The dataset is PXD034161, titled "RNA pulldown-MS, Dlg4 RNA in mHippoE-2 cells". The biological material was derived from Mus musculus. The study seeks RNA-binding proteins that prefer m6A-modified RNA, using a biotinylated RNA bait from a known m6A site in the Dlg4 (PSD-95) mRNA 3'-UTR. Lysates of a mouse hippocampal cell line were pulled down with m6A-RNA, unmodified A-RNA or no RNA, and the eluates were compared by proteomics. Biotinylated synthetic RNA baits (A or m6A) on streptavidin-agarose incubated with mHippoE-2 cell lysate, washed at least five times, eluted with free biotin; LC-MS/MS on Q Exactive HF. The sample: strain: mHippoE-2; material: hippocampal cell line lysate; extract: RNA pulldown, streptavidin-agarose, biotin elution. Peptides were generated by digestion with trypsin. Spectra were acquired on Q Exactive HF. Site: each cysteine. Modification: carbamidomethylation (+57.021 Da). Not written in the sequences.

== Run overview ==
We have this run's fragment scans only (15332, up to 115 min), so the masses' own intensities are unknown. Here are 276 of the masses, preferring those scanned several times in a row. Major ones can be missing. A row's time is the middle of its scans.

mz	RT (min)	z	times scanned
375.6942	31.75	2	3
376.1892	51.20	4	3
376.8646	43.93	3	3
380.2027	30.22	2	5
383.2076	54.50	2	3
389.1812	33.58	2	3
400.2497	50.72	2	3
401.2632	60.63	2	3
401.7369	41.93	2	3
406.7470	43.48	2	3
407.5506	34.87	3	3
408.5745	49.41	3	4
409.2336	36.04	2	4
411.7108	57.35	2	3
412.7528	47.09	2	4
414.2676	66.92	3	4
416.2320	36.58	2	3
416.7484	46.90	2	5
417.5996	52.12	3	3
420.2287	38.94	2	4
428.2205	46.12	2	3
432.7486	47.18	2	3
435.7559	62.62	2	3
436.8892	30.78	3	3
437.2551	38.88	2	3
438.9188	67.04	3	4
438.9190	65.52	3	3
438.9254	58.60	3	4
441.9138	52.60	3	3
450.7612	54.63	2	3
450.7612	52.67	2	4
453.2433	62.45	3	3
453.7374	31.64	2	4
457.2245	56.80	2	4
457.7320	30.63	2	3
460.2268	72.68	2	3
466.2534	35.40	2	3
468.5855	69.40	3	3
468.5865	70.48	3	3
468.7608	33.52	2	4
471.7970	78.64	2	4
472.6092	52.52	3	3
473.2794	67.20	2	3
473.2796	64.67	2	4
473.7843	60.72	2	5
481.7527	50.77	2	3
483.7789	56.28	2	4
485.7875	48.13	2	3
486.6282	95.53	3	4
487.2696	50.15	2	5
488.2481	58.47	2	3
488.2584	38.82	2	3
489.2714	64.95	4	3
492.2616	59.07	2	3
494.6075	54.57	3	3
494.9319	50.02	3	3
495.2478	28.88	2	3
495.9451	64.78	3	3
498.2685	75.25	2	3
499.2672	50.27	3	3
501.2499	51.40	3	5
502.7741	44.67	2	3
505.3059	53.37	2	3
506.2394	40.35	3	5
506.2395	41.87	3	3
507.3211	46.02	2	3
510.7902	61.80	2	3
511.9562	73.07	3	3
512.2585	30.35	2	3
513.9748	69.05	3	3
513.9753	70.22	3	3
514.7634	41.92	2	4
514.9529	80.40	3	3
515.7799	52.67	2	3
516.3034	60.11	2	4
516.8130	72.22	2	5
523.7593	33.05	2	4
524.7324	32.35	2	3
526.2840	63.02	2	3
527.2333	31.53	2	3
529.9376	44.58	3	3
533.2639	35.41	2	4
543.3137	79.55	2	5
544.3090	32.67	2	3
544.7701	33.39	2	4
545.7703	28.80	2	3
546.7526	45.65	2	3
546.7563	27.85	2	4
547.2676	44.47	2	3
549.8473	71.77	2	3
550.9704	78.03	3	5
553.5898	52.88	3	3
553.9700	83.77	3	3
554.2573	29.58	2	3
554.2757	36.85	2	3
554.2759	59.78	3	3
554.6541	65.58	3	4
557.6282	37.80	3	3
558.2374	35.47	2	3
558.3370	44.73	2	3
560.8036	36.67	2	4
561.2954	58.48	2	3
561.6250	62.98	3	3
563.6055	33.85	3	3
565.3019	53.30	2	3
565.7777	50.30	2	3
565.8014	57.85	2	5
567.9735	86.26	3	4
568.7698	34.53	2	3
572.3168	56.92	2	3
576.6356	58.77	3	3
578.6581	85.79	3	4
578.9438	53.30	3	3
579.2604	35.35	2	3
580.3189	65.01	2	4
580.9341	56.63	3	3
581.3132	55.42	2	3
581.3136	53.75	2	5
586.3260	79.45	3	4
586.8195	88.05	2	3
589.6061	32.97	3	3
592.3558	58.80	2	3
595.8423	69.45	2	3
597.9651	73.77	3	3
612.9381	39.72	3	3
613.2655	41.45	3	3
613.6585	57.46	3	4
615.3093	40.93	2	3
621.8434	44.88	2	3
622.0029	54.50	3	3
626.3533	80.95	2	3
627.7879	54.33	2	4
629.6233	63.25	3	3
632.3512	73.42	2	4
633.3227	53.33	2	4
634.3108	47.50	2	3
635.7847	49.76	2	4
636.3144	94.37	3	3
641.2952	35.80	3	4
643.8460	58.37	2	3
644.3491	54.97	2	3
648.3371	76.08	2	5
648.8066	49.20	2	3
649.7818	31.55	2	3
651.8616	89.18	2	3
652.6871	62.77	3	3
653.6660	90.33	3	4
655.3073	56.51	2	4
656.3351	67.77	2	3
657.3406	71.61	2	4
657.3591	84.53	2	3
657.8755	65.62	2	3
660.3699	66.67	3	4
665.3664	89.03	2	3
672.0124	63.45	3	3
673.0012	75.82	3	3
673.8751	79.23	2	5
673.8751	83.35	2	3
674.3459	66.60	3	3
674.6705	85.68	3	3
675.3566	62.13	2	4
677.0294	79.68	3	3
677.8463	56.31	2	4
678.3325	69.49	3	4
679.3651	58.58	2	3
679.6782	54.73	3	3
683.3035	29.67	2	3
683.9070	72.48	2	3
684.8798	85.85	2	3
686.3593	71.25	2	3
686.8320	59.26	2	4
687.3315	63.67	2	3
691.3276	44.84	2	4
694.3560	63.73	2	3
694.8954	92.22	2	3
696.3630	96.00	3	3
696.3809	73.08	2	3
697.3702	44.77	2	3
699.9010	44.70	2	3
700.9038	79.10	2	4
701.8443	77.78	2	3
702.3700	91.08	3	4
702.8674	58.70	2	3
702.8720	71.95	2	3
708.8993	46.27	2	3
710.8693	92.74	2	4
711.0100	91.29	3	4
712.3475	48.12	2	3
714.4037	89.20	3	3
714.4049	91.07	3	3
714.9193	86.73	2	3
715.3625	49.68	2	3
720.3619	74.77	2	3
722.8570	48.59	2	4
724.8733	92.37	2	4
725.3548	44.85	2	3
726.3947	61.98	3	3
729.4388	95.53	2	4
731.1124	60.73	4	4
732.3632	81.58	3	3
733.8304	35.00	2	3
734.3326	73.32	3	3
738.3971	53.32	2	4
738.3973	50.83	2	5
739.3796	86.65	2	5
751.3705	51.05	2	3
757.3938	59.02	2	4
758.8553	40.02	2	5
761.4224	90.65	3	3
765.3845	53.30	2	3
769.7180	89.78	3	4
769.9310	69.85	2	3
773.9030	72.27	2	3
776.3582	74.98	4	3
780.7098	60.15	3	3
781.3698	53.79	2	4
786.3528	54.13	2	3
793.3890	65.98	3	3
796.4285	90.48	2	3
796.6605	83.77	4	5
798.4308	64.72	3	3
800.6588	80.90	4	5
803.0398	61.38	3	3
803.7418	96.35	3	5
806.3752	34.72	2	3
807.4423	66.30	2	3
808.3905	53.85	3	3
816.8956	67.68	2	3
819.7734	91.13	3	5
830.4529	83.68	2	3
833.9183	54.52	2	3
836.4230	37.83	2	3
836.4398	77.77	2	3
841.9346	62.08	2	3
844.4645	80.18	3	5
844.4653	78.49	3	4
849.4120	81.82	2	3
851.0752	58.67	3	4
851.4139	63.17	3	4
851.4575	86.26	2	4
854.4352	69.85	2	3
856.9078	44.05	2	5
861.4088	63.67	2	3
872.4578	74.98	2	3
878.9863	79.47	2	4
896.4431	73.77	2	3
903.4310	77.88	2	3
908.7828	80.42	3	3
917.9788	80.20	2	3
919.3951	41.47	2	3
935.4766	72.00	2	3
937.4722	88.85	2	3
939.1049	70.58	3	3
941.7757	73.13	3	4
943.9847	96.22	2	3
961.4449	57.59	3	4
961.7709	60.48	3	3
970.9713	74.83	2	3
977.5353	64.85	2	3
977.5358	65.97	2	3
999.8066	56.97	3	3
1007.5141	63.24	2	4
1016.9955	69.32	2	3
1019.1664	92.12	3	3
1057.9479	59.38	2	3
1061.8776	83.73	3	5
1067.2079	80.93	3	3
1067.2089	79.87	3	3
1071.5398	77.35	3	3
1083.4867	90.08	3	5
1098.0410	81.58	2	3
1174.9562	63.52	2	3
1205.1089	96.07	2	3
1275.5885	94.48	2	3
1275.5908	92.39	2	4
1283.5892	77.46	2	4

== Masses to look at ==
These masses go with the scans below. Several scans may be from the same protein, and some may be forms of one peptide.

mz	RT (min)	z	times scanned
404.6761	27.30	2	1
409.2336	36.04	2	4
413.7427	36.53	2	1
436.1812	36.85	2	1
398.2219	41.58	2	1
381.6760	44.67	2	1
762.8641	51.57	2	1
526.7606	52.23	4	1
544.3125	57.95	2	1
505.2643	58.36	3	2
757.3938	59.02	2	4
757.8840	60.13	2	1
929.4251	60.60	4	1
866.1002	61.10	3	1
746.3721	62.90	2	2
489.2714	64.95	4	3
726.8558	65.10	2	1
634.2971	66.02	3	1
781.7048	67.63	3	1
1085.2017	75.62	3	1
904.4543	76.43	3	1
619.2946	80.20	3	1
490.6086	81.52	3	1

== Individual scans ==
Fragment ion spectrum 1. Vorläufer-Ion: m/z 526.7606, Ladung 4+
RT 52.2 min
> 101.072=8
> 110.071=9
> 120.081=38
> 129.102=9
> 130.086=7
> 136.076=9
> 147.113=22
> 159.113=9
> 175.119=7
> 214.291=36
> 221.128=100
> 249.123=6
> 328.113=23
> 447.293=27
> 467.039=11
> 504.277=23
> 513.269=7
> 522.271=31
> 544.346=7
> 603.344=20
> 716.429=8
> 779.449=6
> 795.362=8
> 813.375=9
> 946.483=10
ID: not identified

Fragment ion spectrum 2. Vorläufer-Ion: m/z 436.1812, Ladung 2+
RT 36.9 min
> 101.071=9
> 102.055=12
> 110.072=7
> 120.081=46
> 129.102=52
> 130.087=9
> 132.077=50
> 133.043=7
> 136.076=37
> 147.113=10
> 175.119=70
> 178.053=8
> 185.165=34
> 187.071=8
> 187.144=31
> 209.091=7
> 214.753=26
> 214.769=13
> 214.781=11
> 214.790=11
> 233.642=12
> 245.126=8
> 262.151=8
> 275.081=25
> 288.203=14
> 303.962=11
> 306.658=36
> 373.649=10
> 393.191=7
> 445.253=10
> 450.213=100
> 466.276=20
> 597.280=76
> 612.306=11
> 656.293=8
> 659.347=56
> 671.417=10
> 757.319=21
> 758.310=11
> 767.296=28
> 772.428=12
ID: NCFGMSR
Conf.: almost certain, 99%
Source protein: V-type proton ATPase 116 kDa subunit a 2 (Atp6v0a2, P15920)
Peaks accounted for:
120.081  imm(F)
133.043  imm(C(cam))
175.119  y1
245.126  y2-NH3
262.151  y2
275.081  b2
393.191  y3
450.213  y4
597.280  y5

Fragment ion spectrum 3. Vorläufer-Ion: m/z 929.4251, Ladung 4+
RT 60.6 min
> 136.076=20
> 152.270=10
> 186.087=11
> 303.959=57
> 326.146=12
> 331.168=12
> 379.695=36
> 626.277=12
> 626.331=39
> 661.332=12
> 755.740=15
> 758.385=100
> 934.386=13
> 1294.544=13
ID: GQPGSAYDGTGQPSAAYLSM(+15.99)SQGAVANANSTPPPYER picked at isotope +1
Conf.: about even, 55%
Source protein: RNA-binding protein 14 (Rbm14, Q8C2Q3), if the peptide is right
Peaks accounted for:
136.076  imm(Y)
186.087  b2
331.168  y5++
379.695  y6++
661.332  y5
758.385  y6
934.386  b10

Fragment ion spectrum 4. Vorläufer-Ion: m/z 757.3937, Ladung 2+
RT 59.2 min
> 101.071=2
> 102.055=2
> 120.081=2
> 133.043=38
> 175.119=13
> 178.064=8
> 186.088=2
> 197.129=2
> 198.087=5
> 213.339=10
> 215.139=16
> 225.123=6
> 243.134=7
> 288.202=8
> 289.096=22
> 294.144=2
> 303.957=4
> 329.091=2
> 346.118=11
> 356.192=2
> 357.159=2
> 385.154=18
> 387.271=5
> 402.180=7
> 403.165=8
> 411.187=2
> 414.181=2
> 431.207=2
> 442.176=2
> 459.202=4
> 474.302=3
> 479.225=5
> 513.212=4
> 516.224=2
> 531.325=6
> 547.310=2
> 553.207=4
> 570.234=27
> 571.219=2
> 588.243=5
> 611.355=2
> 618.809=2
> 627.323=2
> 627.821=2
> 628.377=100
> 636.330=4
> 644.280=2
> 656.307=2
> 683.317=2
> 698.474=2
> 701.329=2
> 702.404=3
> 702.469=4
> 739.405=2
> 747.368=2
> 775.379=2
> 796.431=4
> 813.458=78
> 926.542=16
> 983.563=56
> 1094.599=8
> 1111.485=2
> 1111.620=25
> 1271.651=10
ID: DTWQGLYKDFLK
Conf.: highly likely, 90%
Source protein: Speedy/RINGO cell cycle regulator family, member E4C (Spdye4c, I6XKQ3)
Peaks accounted for:
101.071  imm(Q)
120.081  imm(F)
186.088  int QG
385.154  b3-H2O
403.165  b3
513.212  b4-H2O
547.310  y9-H2O++
570.234  b5-H2O
571.219  b5-NH3
588.243  b5
683.317  b6-H2O
701.329  b6
796.431  y6-NH3
813.458  y6
926.542  y7
983.563  y8
1094.599  y9-NH3
1111.620  y9

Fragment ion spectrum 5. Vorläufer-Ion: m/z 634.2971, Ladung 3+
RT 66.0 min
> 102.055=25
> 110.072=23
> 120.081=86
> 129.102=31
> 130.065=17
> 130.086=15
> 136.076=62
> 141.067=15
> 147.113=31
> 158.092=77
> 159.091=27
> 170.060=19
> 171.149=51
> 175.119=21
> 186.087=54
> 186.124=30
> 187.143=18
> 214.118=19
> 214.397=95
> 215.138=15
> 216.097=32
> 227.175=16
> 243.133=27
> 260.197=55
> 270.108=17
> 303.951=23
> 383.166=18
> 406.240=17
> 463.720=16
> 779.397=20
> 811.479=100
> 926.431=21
ID: NATNVEQAFM(+15.99)TM(+15.99)AAEIK
Conf.: highly likely, 85%
Other contenders: NATNVEQSFMTM(+15.99)AAEIK, less likely, 5%
More than one peptide fits the precursor and some of the fragments.
Source protein: Ras-related protein Rab-1B (Rab1b, Q9D1G1)
Peaks accounted for (top candidate):
102.055  imm(E)
120.081  imm(F)
129.102  y1-H2O
130.086  y1-NH3
147.113  y1
158.092  a2
186.087  b2
260.197  y2
270.108  b3-NH3
383.166  b4-H2O
463.720  y8++
779.397  y7
926.431  y8

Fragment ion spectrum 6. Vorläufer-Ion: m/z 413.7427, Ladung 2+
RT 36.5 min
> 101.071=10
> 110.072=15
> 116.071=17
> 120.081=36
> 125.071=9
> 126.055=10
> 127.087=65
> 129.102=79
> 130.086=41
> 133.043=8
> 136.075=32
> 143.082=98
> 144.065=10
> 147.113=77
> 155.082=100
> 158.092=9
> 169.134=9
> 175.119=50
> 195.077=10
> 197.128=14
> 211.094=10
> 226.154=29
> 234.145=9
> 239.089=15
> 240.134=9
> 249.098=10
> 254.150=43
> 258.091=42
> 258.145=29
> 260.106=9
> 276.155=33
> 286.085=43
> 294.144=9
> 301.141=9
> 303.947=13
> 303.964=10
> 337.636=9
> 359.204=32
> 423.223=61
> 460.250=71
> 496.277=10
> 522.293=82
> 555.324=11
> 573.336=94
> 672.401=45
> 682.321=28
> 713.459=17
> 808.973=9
ID: GPVLTPSR
Conf.: almost certain, 99%
Source protein: Protein FAM110A (Fam110a, Q8R184)
Peaks accounted for:
127.087  a2
155.082  b2
158.092  y1-NH3
175.119  y1
226.154  a3
254.150  b3
359.204  y3
460.250  y4
555.324  y5-H2O
573.336  y5
672.401  y6

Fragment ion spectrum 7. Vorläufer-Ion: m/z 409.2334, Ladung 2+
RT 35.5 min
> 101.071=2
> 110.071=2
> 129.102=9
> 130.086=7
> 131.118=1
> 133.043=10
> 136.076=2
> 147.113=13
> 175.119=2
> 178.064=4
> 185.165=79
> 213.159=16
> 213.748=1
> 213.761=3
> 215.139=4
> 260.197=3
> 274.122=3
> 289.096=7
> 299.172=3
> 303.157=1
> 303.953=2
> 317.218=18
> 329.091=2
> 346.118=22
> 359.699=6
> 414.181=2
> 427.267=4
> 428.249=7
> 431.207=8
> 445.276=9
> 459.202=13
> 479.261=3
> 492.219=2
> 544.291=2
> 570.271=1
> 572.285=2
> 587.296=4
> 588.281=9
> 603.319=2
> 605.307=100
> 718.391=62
ID: no peptide assigned

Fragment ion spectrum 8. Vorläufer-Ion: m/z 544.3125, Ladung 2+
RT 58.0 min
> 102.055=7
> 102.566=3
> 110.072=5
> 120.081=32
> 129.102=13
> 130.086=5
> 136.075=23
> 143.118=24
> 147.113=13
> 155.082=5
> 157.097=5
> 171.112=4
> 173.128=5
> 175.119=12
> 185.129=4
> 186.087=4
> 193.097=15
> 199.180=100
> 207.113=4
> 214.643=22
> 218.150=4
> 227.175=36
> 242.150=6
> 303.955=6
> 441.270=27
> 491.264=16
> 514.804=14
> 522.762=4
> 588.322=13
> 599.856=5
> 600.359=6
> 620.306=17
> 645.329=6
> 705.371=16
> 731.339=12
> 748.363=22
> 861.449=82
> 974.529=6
ID: LILQECLAK
Conf.: almost certain, 99%
Source protein: F-box/WD repeat-containing protein 8 (Fbxw8, Q8BIA4)
Peaks accounted for:
102.055  imm(E)
129.102  y1-H2O
130.086  y1-NH3
147.113  y1
185.129  int LA
199.180  a2
218.150  y2
227.175  b2
242.150  int LQ
491.264  y4
620.306  y5
731.339  y6-NH3
748.363  y6
861.449  y7
974.529  y8

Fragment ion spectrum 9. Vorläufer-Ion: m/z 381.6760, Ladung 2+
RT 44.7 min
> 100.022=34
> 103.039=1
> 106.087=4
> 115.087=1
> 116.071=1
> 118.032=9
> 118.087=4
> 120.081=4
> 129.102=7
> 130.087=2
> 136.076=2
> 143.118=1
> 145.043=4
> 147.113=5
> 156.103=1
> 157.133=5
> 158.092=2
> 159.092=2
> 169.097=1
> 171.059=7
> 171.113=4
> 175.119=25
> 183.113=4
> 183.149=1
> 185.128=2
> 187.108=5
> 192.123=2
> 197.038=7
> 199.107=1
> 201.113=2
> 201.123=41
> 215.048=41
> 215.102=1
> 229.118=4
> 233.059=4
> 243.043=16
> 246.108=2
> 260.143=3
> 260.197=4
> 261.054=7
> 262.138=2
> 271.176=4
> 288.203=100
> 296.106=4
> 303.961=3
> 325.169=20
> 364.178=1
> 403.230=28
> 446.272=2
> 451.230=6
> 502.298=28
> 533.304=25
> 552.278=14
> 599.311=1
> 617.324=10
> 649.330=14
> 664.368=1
ID: no peptide assigned

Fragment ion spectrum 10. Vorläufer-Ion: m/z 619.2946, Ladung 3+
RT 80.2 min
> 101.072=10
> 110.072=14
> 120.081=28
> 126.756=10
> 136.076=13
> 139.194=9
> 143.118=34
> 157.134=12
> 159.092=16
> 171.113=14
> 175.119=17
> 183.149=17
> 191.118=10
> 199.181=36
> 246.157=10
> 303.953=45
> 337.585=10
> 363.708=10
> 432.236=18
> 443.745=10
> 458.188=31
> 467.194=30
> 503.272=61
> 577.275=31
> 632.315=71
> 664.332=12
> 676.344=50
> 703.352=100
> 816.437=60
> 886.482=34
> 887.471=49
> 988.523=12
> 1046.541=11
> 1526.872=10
ID: no confident match

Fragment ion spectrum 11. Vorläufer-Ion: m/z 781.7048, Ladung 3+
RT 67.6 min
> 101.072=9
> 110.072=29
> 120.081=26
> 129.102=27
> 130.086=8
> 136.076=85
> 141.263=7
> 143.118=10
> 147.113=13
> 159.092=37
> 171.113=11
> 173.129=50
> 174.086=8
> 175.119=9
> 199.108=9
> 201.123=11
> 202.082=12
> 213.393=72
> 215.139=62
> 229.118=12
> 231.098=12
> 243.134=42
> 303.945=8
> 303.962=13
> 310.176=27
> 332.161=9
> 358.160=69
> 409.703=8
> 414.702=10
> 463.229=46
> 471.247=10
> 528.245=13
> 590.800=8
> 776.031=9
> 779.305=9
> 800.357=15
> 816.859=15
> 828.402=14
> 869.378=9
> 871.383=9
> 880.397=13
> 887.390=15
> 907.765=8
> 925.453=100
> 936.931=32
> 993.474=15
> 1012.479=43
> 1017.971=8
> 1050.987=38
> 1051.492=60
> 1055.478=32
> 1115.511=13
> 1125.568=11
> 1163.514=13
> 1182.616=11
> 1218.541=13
ID: HIDSSPYSPAYLSPPPESGWR
Conf.: highly likely, 90%
Source protein: CREB-regulated transcription coactivator 2 (Crtc2, Q3U182)
Peaks accounted for:
110.072  imm(H)
136.076  imm(Y)
159.092  imm(W)
173.129  int LS-CO
175.119  y1
201.123  int LS
229.118  int ID
332.161  int PAY
414.702  y7++
463.229  y8++
528.245  b10++
776.031  parent-NH3+++
800.357  b7
828.402  y7
869.378  b8-H2O
887.390  b8
925.453  y8
1012.479  y9
1055.478  b10
1125.568  y10
1218.541  b11

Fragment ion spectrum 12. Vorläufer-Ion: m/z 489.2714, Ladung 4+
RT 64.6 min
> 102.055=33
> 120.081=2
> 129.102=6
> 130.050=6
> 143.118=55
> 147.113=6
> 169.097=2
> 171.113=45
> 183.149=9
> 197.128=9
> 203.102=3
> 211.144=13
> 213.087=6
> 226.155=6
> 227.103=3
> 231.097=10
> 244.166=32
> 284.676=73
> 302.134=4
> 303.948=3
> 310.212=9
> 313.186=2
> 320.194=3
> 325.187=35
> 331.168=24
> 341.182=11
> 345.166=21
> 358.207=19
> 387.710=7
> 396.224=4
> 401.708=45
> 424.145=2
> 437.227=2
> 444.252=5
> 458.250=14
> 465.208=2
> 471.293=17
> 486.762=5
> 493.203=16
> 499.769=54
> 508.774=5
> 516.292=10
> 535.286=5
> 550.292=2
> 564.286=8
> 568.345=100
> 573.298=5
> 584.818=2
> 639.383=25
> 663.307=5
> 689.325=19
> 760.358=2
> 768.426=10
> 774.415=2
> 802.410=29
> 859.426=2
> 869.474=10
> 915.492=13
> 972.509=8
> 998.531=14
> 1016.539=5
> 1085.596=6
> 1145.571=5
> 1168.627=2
ID: VAPEEHPVLLTEAPLNPK
Conf.: highly likely, 95%
Source protein: Actin, cytoplasmic 2 (Actg1, P63260) (or a close relative)
Peaks accounted for:
102.055  imm(E)
129.102  y1-H2O
143.118  a2
147.113  y1
169.097  int AP
171.113  b2
183.149  int PL-CO
197.128  int PV
203.102  int TE-CO
211.144  int PL
213.087  int TE-H2O
226.155  y2-H2O
227.103  int PE
231.097  int TE
244.166  y2
284.676  y5++
302.134  int TEA
310.212  int PVL
320.194  y6++
325.187  int PLN
341.182  y3-NH3
358.207  y3
396.224  int APLN
471.293  y4
486.762  b9++
493.203  int PEEH
568.345  y5
584.818  b11-H2O++
639.383  y6
663.307  b6
689.325  int PEEHPV
760.358  b7
768.426  y7
859.426  b8
869.474  y8
972.509  b9
1085.596  b10
1168.627  b11-H2O

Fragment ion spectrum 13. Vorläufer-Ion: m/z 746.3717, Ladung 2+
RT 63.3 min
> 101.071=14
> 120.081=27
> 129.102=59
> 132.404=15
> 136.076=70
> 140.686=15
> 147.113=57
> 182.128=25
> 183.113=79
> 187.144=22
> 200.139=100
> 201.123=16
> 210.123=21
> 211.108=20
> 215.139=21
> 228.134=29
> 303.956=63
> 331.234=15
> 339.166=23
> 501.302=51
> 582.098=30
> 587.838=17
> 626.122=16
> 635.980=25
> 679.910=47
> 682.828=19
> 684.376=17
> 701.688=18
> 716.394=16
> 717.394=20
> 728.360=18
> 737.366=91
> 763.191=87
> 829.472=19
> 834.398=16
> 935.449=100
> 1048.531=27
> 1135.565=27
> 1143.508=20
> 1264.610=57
ID: unidentified

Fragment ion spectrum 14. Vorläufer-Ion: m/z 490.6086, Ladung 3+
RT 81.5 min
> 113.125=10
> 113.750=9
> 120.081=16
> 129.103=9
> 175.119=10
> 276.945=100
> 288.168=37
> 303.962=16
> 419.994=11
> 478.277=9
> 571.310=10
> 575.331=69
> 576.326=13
ID: TLQLDPNIPGVFR
Conf.: highly likely, 90%
Source protein: V-type proton ATPase 116 kDa subunit a 2 (Atp6v0a2, P15920)
Peaks accounted for:
120.081  imm(F)
175.119  y1
288.168  y5++
478.277  y4
571.310  b5
575.331  y5

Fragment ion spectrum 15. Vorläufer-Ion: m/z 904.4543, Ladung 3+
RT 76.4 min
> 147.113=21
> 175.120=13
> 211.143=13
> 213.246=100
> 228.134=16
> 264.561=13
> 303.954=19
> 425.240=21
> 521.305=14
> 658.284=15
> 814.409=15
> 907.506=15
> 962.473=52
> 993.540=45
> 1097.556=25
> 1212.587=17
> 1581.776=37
ID: TLHYVYGQPATCLDVSASQVAFGVK
Conf.: about even, 60%
Source protein: F-box/WD repeat-containing protein 8 (Fbxw8, Q8BIA4), if the peptide is right
Peaks accounted for:
147.113  y1
521.305  y5
658.284  int PATCLD
962.473  b8
993.540  y10
1581.776  y15

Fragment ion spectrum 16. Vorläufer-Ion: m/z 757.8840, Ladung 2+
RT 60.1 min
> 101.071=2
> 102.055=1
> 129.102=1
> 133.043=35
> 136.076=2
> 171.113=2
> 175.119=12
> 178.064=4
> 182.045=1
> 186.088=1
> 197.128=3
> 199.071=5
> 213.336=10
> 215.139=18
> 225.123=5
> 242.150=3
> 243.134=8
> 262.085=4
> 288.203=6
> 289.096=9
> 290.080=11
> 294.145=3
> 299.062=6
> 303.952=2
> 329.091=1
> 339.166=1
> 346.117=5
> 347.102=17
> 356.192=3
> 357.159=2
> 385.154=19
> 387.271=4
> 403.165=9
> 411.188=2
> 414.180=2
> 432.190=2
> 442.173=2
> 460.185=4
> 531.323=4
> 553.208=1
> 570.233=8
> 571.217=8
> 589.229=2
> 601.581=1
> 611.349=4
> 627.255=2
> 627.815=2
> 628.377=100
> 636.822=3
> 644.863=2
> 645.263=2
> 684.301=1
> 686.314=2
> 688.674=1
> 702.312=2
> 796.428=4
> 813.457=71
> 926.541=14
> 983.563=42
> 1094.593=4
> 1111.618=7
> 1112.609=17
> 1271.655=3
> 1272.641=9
Against scan 4, this peptide measures about 0.98 Da heavier. Shared peaks include scan 4's b3, y6, y7 and y8. Shifted by that mass: scan 4's b5 to 589.229, b6 to 702.312, y9 to 1112.609.
ID: DTWQ(+0.98)GLYKDFLK
Conf.: more likely than not, 65%
Source protein: Speedy/RINGO cell cycle regulator family, member E4C (Spdye4c, I6XKQ3), if the peptide is right
Peaks accounted for:
129.102  y1-H2O
136.076  imm(Y)
199.071  b2-H2O
385.154  b3-H2O
403.165  b3
571.217  b5-H2O
589.229  b5
684.301  b6-H2O
702.312  b6
796.428  y6-NH3
813.457  y6
926.541  y7
983.563  y8
1094.593  y9-H2O
1112.609  y9

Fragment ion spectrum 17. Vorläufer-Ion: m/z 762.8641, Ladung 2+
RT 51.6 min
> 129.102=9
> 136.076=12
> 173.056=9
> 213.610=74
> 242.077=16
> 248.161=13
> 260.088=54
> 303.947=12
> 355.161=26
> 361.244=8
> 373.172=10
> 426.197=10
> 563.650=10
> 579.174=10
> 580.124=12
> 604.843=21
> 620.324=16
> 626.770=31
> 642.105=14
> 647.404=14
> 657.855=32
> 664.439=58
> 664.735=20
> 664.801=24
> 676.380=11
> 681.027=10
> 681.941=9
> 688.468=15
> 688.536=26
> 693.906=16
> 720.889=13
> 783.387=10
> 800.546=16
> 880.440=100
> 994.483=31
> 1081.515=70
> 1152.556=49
ID: DGSLASNPYSGDLTK
Conf.: almost certain, 99%
Source protein: Ubiquitin-associated protein 2-like (Ubap2l, Q80X50)
Peaks accounted for:
129.102  y1-H2O
136.076  imm(Y)
173.056  b2
242.077  b3-H2O
248.161  y2
260.088  b3
355.161  b4-H2O
361.244  y3
373.172  b4
426.197  b5-H2O
620.324  y6
783.387  y7
880.440  y8
994.483  y9
1081.515  y10
1152.556  y11

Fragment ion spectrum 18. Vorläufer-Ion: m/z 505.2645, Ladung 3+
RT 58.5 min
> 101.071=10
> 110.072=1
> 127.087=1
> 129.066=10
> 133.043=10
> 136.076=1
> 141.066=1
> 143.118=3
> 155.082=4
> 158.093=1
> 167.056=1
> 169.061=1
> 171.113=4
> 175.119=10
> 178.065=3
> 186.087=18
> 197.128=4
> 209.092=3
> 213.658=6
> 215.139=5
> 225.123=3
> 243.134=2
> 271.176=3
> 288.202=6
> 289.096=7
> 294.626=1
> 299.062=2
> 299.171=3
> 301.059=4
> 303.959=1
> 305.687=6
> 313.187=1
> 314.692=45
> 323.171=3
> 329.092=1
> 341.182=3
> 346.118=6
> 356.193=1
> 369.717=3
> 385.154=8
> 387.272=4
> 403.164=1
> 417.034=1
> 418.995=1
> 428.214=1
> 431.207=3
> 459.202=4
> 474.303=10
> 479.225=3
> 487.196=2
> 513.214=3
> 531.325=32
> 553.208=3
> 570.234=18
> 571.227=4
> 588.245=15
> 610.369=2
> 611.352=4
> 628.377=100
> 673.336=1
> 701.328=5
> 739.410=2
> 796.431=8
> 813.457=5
ID: DTWQGLYKDFLK
Conf.: less likely, 25%
Other contenders: LGEQRERSASPQR, less likely, 5%
More than one peptide fits the precursor and some of the fragments.
Source protein: Speedy/RINGO cell cycle regulator family, member E4C (Spdye4c, I6XKQ3), if the peptide is right
Peaks accounted for (top candidate):
101.071  imm(Q)
136.076  imm(Y)
385.154  b3-H2O
403.164  b3
513.214  b4-H2O
570.234  b5-H2O
588.245  b5
701.328  b6
796.431  y6-NH3
813.457  y6

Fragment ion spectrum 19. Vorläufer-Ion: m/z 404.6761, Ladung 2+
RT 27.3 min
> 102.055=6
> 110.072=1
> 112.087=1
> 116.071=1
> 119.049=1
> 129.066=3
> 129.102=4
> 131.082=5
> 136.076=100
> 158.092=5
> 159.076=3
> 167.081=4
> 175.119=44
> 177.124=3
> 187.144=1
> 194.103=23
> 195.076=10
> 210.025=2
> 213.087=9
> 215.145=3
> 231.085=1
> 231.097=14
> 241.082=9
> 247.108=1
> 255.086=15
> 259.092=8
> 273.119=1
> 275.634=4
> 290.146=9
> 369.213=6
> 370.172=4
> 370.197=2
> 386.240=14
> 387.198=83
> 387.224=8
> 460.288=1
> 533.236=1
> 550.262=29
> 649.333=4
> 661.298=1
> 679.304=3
ID: EEGGSSSR
Conf.: highly likely, 90%
Source protein: Testis-expressed protein 9 (Tex9, Q9D845)
Peaks accounted for:
102.055  a1
112.087  imm(R-NH3)
158.092  y1-NH3
175.119  y1
231.097  a2
241.082  b2-H2O
259.092  b2
275.634  y6++
533.236  y6-NH3
550.262  y6
661.298  y7-H2O
679.304  y7

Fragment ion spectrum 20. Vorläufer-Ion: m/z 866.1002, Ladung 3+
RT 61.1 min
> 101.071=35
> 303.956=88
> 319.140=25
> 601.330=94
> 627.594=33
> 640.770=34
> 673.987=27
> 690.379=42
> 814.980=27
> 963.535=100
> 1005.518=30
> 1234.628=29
ID: NGFSSVQATQLQTTQSVEGATGSAVK
Conf.: about even, 60%
Source protein: Ubiquitin-associated protein 2-like (Ubap2l, Q80X50), if the peptide is right
Peaks accounted for:
101.071  imm(Q)
319.140  b3
690.379  y8
1005.518  y11
1234.628  y13

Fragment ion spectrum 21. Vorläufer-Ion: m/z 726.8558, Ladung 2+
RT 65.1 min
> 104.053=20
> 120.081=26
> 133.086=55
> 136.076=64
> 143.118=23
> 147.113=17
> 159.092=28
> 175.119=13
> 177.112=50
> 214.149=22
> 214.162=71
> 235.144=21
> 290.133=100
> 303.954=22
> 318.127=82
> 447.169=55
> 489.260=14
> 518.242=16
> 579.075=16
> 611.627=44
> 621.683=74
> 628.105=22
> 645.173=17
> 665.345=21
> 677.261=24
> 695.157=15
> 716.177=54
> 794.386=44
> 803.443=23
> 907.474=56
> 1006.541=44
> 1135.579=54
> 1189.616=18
ID: MWEVLESTTQTK
Conf.: almost certain, 99%
Source protein: Spectrin beta chain, non-erythrocytic 1 (Sptbn1, Q62261)
Peaks accounted for:
104.053  imm(M)
147.113  y1
159.092  imm(W)
290.133  a2
318.127  b2
447.169  b3
665.345  y6
794.386  y7
907.474  y8
1006.541  y9
1135.579  y10

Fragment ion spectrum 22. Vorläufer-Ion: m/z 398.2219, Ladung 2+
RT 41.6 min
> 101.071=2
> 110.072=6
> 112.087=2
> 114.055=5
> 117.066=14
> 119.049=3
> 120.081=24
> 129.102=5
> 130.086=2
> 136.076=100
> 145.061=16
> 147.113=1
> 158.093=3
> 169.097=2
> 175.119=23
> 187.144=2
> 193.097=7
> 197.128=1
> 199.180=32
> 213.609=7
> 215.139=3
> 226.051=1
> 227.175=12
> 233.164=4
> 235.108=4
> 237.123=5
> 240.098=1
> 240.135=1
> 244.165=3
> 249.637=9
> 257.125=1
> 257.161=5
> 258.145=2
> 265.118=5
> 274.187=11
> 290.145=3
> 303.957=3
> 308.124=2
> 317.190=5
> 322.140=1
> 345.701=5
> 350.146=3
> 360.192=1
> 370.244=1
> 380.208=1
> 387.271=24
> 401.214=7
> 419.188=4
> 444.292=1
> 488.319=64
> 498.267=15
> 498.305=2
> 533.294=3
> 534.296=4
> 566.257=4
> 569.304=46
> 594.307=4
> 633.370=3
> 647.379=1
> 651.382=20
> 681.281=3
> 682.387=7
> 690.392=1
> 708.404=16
ID: SGYTLVR
Conf.: almost certain, 99%
Source protein: V-type proton ATPase 116 kDa subunit a 2 (Atp6v0a2, P15920)
Peaks accounted for:
112.087  imm(R-NH3)
117.066  a2
136.076  imm(Y)
145.061  b2
158.093  y1-NH3
175.119  y1
187.144  int TL-CO
197.128  int TL-H2O
215.139  int TL
237.123  int YT-CO
257.161  y2-NH3
265.118  int YT
274.187  y2
308.124  b3
317.190  y5-H2O++
322.140  int GYT
345.701  y6-H2O++
370.244  y3-NH3
387.271  y3
488.319  y4
633.370  y5-H2O
651.382  y5
690.392  y6-H2O
708.404  y6
Looks chimeric with: IIAPPER (2+, m/z 398.24): b2 227.175, y3 401.214, y4 498.267, y5 569.304, y6 682.387

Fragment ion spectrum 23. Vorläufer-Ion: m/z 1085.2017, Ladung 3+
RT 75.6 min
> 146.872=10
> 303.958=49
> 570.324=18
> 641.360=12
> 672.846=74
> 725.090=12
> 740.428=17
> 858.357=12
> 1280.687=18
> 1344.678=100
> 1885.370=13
ID: NITQIAVVM(+15.99)GSCTAGGAYVPAM(+15.99)ADENIIVQK
Conf.: about even, 60%
Source protein: Methylcrotonoyl-CoA carboxylase beta chain, mitochondrial (Mccc2, Q3ULD5), if the peptide is right
Peaks accounted for:
570.324  b5
641.360  b6
672.846  y12++
740.428  b7
1280.687  y12-CH4SO
1344.678  y12

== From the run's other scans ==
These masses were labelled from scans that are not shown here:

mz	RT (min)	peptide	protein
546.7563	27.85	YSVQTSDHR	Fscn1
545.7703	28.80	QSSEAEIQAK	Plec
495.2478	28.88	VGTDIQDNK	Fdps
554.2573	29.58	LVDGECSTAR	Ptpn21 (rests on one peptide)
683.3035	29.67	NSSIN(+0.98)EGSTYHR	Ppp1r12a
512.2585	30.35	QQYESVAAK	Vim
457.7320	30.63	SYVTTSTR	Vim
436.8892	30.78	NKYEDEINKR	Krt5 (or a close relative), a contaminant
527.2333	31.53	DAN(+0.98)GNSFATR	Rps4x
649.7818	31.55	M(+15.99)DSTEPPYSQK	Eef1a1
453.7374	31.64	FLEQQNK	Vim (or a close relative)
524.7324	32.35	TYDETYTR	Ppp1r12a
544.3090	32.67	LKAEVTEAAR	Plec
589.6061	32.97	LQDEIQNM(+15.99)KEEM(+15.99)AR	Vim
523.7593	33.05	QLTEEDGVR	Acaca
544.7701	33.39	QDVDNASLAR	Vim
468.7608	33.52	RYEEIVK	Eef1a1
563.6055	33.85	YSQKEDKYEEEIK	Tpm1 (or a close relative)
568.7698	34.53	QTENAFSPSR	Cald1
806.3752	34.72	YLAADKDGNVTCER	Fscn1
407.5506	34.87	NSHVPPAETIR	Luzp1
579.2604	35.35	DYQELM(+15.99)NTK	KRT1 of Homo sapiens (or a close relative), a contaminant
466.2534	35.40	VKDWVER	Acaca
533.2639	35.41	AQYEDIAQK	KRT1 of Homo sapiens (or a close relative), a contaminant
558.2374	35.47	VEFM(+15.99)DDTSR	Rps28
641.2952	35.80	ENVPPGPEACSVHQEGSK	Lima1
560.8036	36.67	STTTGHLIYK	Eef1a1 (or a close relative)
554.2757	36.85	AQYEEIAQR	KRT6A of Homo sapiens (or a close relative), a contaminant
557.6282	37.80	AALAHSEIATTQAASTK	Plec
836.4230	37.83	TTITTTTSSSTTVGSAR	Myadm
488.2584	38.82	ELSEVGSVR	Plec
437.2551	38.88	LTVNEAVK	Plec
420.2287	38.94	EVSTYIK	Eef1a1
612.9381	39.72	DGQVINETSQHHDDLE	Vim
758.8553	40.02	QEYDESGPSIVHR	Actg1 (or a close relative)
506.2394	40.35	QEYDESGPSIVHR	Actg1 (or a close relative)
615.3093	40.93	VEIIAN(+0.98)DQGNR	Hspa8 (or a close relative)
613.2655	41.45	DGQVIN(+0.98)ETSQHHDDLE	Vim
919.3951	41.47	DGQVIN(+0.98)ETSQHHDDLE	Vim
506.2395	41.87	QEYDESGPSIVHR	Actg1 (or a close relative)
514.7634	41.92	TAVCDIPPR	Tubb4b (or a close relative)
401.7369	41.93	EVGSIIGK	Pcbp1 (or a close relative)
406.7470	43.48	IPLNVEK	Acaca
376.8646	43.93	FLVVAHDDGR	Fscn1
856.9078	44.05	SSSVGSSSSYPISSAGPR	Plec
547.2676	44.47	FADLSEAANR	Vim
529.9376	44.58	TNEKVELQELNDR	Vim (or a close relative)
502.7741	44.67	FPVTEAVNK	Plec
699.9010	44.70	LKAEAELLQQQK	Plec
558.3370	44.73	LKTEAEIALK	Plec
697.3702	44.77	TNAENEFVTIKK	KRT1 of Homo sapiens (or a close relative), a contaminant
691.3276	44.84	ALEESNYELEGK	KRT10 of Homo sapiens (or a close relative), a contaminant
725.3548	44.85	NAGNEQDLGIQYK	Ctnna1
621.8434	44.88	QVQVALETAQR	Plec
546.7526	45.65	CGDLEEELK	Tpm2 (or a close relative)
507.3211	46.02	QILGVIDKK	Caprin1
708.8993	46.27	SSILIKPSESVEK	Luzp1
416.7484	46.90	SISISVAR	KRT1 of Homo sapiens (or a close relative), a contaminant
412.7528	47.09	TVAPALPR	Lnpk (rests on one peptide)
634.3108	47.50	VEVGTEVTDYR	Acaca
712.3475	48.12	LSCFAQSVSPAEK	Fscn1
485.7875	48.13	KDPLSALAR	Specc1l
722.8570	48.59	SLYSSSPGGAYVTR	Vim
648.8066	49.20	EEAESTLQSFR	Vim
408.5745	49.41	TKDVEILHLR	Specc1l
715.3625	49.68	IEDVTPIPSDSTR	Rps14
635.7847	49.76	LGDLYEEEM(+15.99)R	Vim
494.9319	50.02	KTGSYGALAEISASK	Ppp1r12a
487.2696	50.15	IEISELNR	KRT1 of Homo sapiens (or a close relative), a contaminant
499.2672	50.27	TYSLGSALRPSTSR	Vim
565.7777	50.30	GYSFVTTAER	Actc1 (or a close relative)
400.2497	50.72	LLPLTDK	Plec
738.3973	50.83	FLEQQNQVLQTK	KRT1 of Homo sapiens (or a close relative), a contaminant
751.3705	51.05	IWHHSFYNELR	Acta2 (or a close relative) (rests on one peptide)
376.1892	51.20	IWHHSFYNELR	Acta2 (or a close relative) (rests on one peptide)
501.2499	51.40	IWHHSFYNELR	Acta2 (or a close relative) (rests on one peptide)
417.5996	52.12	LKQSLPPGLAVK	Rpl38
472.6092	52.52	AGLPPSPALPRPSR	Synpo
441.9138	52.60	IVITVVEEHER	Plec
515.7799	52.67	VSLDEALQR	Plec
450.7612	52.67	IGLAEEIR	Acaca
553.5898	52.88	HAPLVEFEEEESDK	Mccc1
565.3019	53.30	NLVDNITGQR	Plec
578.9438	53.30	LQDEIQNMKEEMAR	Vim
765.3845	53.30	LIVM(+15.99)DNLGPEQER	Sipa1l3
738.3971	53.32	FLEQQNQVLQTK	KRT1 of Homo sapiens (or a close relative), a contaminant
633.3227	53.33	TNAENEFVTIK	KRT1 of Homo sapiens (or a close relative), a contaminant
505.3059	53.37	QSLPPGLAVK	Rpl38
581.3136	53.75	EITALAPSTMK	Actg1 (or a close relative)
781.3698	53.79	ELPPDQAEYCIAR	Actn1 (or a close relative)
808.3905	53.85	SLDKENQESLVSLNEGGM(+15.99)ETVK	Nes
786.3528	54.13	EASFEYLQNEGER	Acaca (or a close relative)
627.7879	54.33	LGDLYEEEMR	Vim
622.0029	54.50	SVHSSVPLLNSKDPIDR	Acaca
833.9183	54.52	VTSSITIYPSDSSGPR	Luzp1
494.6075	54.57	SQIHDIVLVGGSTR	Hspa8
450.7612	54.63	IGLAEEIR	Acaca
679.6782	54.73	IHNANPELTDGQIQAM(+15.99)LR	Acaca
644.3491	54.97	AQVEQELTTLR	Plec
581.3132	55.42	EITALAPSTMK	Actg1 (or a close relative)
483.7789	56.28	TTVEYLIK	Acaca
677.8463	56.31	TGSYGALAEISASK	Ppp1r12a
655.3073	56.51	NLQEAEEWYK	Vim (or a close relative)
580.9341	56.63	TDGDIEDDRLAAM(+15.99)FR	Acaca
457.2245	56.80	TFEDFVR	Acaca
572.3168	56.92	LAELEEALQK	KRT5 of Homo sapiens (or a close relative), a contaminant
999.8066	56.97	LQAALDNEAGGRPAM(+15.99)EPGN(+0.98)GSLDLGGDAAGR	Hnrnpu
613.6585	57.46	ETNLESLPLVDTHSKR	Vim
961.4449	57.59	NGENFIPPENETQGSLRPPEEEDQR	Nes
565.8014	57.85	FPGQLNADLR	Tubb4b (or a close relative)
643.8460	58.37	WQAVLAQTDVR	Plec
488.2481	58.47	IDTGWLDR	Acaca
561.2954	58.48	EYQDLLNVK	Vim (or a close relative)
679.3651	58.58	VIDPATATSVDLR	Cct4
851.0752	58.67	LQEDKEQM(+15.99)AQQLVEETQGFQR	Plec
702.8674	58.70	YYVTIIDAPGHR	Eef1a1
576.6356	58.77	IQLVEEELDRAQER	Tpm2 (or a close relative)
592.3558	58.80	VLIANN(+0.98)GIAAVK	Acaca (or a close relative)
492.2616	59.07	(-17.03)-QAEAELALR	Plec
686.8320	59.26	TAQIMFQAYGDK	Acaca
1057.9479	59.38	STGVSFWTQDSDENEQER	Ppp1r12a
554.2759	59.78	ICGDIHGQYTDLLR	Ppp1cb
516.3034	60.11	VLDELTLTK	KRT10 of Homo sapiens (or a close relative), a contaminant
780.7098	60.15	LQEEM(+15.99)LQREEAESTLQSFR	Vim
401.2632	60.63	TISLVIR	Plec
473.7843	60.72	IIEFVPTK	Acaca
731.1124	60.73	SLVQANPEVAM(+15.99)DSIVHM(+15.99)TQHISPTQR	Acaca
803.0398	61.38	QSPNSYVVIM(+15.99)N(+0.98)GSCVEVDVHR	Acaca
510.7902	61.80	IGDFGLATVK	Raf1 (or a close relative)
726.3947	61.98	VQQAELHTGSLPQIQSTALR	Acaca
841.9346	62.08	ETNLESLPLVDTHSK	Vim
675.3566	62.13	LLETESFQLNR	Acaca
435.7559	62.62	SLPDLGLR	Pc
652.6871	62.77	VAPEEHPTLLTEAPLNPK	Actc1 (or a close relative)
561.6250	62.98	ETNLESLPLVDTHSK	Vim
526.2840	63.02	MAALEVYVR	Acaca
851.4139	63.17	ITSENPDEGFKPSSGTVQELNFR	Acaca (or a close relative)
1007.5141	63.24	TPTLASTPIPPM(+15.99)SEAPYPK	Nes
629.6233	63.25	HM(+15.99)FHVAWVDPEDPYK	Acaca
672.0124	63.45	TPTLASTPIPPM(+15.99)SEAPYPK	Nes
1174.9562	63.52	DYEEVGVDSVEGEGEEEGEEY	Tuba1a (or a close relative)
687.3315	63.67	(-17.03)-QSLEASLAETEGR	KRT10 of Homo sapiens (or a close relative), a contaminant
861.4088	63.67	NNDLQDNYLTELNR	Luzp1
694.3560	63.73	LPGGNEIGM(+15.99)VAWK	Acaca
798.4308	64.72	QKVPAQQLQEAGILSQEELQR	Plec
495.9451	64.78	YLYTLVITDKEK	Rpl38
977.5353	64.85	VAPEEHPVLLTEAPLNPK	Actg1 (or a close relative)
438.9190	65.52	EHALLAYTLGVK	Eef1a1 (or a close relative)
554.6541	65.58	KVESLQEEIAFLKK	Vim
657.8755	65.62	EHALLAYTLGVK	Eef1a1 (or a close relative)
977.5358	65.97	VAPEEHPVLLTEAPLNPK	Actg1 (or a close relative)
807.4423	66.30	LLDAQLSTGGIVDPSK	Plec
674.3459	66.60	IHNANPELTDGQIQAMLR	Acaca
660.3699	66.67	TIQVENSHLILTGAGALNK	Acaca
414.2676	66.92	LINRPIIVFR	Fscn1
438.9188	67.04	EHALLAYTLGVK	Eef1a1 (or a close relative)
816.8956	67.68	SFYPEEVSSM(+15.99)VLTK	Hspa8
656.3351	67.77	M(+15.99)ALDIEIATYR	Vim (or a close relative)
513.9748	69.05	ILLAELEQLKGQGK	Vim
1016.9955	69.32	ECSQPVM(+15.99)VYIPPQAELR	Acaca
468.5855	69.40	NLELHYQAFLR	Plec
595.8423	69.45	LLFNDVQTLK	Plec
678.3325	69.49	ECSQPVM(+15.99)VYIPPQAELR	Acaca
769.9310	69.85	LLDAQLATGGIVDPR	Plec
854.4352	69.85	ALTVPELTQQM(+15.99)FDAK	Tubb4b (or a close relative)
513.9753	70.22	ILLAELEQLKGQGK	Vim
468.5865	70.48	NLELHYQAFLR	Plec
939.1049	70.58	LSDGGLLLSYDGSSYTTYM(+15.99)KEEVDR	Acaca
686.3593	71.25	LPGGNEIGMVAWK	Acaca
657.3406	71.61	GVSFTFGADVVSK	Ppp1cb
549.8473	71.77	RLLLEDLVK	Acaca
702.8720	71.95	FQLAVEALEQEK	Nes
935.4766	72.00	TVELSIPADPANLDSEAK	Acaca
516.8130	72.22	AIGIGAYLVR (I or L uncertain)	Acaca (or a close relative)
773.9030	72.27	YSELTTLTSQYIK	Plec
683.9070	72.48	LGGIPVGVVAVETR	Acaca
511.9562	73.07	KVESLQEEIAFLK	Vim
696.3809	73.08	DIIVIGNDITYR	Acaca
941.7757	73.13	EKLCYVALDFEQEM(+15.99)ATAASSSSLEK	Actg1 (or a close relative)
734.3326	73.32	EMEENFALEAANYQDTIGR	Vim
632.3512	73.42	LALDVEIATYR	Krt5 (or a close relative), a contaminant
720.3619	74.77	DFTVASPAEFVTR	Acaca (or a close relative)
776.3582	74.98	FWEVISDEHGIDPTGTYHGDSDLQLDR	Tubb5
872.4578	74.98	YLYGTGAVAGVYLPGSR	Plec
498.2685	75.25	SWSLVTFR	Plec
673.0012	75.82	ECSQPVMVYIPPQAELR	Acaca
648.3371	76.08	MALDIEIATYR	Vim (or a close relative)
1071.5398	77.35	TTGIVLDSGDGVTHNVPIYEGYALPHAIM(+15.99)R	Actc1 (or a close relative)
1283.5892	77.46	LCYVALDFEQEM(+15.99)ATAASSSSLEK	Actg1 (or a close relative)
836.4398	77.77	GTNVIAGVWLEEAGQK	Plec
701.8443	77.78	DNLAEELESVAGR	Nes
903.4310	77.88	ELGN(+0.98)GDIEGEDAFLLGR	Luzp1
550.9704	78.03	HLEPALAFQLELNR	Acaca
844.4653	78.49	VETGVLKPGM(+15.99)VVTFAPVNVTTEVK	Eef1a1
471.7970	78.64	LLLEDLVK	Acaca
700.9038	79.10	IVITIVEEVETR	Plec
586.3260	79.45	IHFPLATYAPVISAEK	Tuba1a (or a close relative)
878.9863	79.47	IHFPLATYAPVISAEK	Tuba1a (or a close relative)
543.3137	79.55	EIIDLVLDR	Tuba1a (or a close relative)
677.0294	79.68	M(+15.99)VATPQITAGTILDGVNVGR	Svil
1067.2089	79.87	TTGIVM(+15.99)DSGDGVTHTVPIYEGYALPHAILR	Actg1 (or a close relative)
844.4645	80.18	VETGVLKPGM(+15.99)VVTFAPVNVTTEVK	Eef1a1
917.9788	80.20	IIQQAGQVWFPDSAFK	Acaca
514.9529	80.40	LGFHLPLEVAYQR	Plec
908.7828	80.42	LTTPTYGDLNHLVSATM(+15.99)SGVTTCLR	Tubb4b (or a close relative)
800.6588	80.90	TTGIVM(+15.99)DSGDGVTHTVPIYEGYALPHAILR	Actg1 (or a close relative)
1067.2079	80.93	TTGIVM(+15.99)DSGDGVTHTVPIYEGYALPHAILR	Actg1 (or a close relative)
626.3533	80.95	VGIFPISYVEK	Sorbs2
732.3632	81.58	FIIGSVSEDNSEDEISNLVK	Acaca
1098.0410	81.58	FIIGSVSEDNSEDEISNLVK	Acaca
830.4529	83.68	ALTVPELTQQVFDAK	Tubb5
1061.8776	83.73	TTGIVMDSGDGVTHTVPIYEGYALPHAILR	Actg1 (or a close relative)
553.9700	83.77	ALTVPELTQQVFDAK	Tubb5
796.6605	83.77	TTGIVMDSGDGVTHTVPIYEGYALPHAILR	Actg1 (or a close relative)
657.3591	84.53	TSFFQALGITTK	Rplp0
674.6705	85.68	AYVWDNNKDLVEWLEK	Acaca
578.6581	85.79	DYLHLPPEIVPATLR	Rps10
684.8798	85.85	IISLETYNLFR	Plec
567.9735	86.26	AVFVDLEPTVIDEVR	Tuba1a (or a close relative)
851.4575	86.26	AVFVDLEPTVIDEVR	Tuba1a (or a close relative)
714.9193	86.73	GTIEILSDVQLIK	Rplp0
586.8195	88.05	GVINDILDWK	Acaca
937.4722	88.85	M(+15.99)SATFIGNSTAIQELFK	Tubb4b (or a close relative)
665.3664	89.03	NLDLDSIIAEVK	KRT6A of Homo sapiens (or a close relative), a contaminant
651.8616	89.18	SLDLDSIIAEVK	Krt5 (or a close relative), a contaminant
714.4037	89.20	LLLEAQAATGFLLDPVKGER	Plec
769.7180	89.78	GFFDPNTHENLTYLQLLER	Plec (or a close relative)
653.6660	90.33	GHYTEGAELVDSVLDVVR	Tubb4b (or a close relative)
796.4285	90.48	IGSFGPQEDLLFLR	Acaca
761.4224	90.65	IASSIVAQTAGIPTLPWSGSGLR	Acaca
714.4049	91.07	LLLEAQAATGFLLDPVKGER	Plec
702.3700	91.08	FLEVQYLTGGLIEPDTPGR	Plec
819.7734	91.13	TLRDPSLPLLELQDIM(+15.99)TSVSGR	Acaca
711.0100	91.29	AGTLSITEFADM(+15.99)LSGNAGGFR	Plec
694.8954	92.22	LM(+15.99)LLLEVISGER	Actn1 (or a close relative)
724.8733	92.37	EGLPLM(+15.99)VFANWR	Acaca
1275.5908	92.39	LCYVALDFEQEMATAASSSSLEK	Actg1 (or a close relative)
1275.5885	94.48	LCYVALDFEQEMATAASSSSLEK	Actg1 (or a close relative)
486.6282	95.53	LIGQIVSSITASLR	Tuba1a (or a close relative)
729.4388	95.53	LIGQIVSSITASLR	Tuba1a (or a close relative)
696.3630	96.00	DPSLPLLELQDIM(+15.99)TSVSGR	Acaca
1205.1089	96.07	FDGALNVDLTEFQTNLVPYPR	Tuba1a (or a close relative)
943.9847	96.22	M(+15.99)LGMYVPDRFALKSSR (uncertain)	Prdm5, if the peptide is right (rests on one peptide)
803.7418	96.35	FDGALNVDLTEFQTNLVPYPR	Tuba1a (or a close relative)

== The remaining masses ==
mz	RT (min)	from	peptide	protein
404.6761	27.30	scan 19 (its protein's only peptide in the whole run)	EEGGSSSR	Tex9 (rests on one peptide)
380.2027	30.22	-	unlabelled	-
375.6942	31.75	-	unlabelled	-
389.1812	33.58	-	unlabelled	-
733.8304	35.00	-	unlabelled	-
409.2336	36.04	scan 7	unlabelled	-
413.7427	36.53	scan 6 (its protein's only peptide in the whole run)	GPVLTPSR	Fam110a (rests on one peptide)
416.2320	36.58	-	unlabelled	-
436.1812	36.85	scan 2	NCFGMSR	Atp6v0a2
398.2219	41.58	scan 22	SGYTLVR	Atp6v0a2
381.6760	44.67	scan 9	unlabelled	-
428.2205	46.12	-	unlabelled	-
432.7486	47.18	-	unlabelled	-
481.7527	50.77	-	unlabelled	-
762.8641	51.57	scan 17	DGSLASNPYSGDLTK	Ubap2l
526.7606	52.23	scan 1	unlabelled	-
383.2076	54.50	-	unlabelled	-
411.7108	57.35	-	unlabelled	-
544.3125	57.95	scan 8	LILQECLAK	Fbxw8
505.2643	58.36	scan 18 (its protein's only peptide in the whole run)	DTWQGLYKDFLK (only a guess)	Spdye4c, if the peptide is right (rests on one peptide)
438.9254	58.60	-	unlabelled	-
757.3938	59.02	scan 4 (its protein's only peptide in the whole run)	DTWQGLYKDFLK	Spdye4c (rests on one peptide)
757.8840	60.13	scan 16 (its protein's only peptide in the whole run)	DTWQ(+0.98)GLYKDFLK (uncertain)	Spdye4c, if the peptide is right (rests on one peptide)
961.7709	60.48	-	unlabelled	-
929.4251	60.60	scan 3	GQPGSAYDGTGQPSAAYLSM(+15.99)SQGAVANANSTPPPYER picked at isotope +1 (uncertain)	Rbm14, if the peptide is right
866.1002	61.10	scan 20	NGFSSVQATQLQTTQSVEGATGSAVK (uncertain)	Ubap2l, if the peptide is right
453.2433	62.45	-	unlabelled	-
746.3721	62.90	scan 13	unlabelled	-
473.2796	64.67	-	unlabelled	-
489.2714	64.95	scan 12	VAPEEHPVLLTEAPLNPK	Actg1 (or a close relative)
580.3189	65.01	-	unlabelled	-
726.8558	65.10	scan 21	MWEVLESTTQTK	Sptbn1
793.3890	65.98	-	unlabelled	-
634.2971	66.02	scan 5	NATNVEQAFM(+15.99)TM(+15.99)AAEIK	Rab1b
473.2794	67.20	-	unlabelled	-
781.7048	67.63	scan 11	HIDSSPYSPAYLSPPPESGWR	Crtc2
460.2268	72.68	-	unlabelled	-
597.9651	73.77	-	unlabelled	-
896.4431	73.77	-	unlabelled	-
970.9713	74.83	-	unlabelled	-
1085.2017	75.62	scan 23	NITQIAVVM(+15.99)GSCTAGGAYVPAM(+15.99)ADENIIVQK (uncertain)	Mccc2, if the peptide is right
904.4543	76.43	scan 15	TLHYVYGQPATCLDVSASQVAFGVK (uncertain)	Fbxw8, if the peptide is right
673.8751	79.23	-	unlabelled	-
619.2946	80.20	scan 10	unlabelled	-
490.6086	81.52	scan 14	TLQLDPNIPGVFR	Atp6v0a2
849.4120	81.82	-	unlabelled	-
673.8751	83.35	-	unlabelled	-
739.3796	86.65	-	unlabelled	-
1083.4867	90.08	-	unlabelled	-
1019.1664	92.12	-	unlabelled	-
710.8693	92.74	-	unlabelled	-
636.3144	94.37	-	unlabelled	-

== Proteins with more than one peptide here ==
- Scans 2, 14 and 22: 3 peptides of V-type proton ATPase 116 kDa subunit a 2 (Atp6v0a2, P15920). These scans cover residues 514-526 and 679-692 of its 856 residues.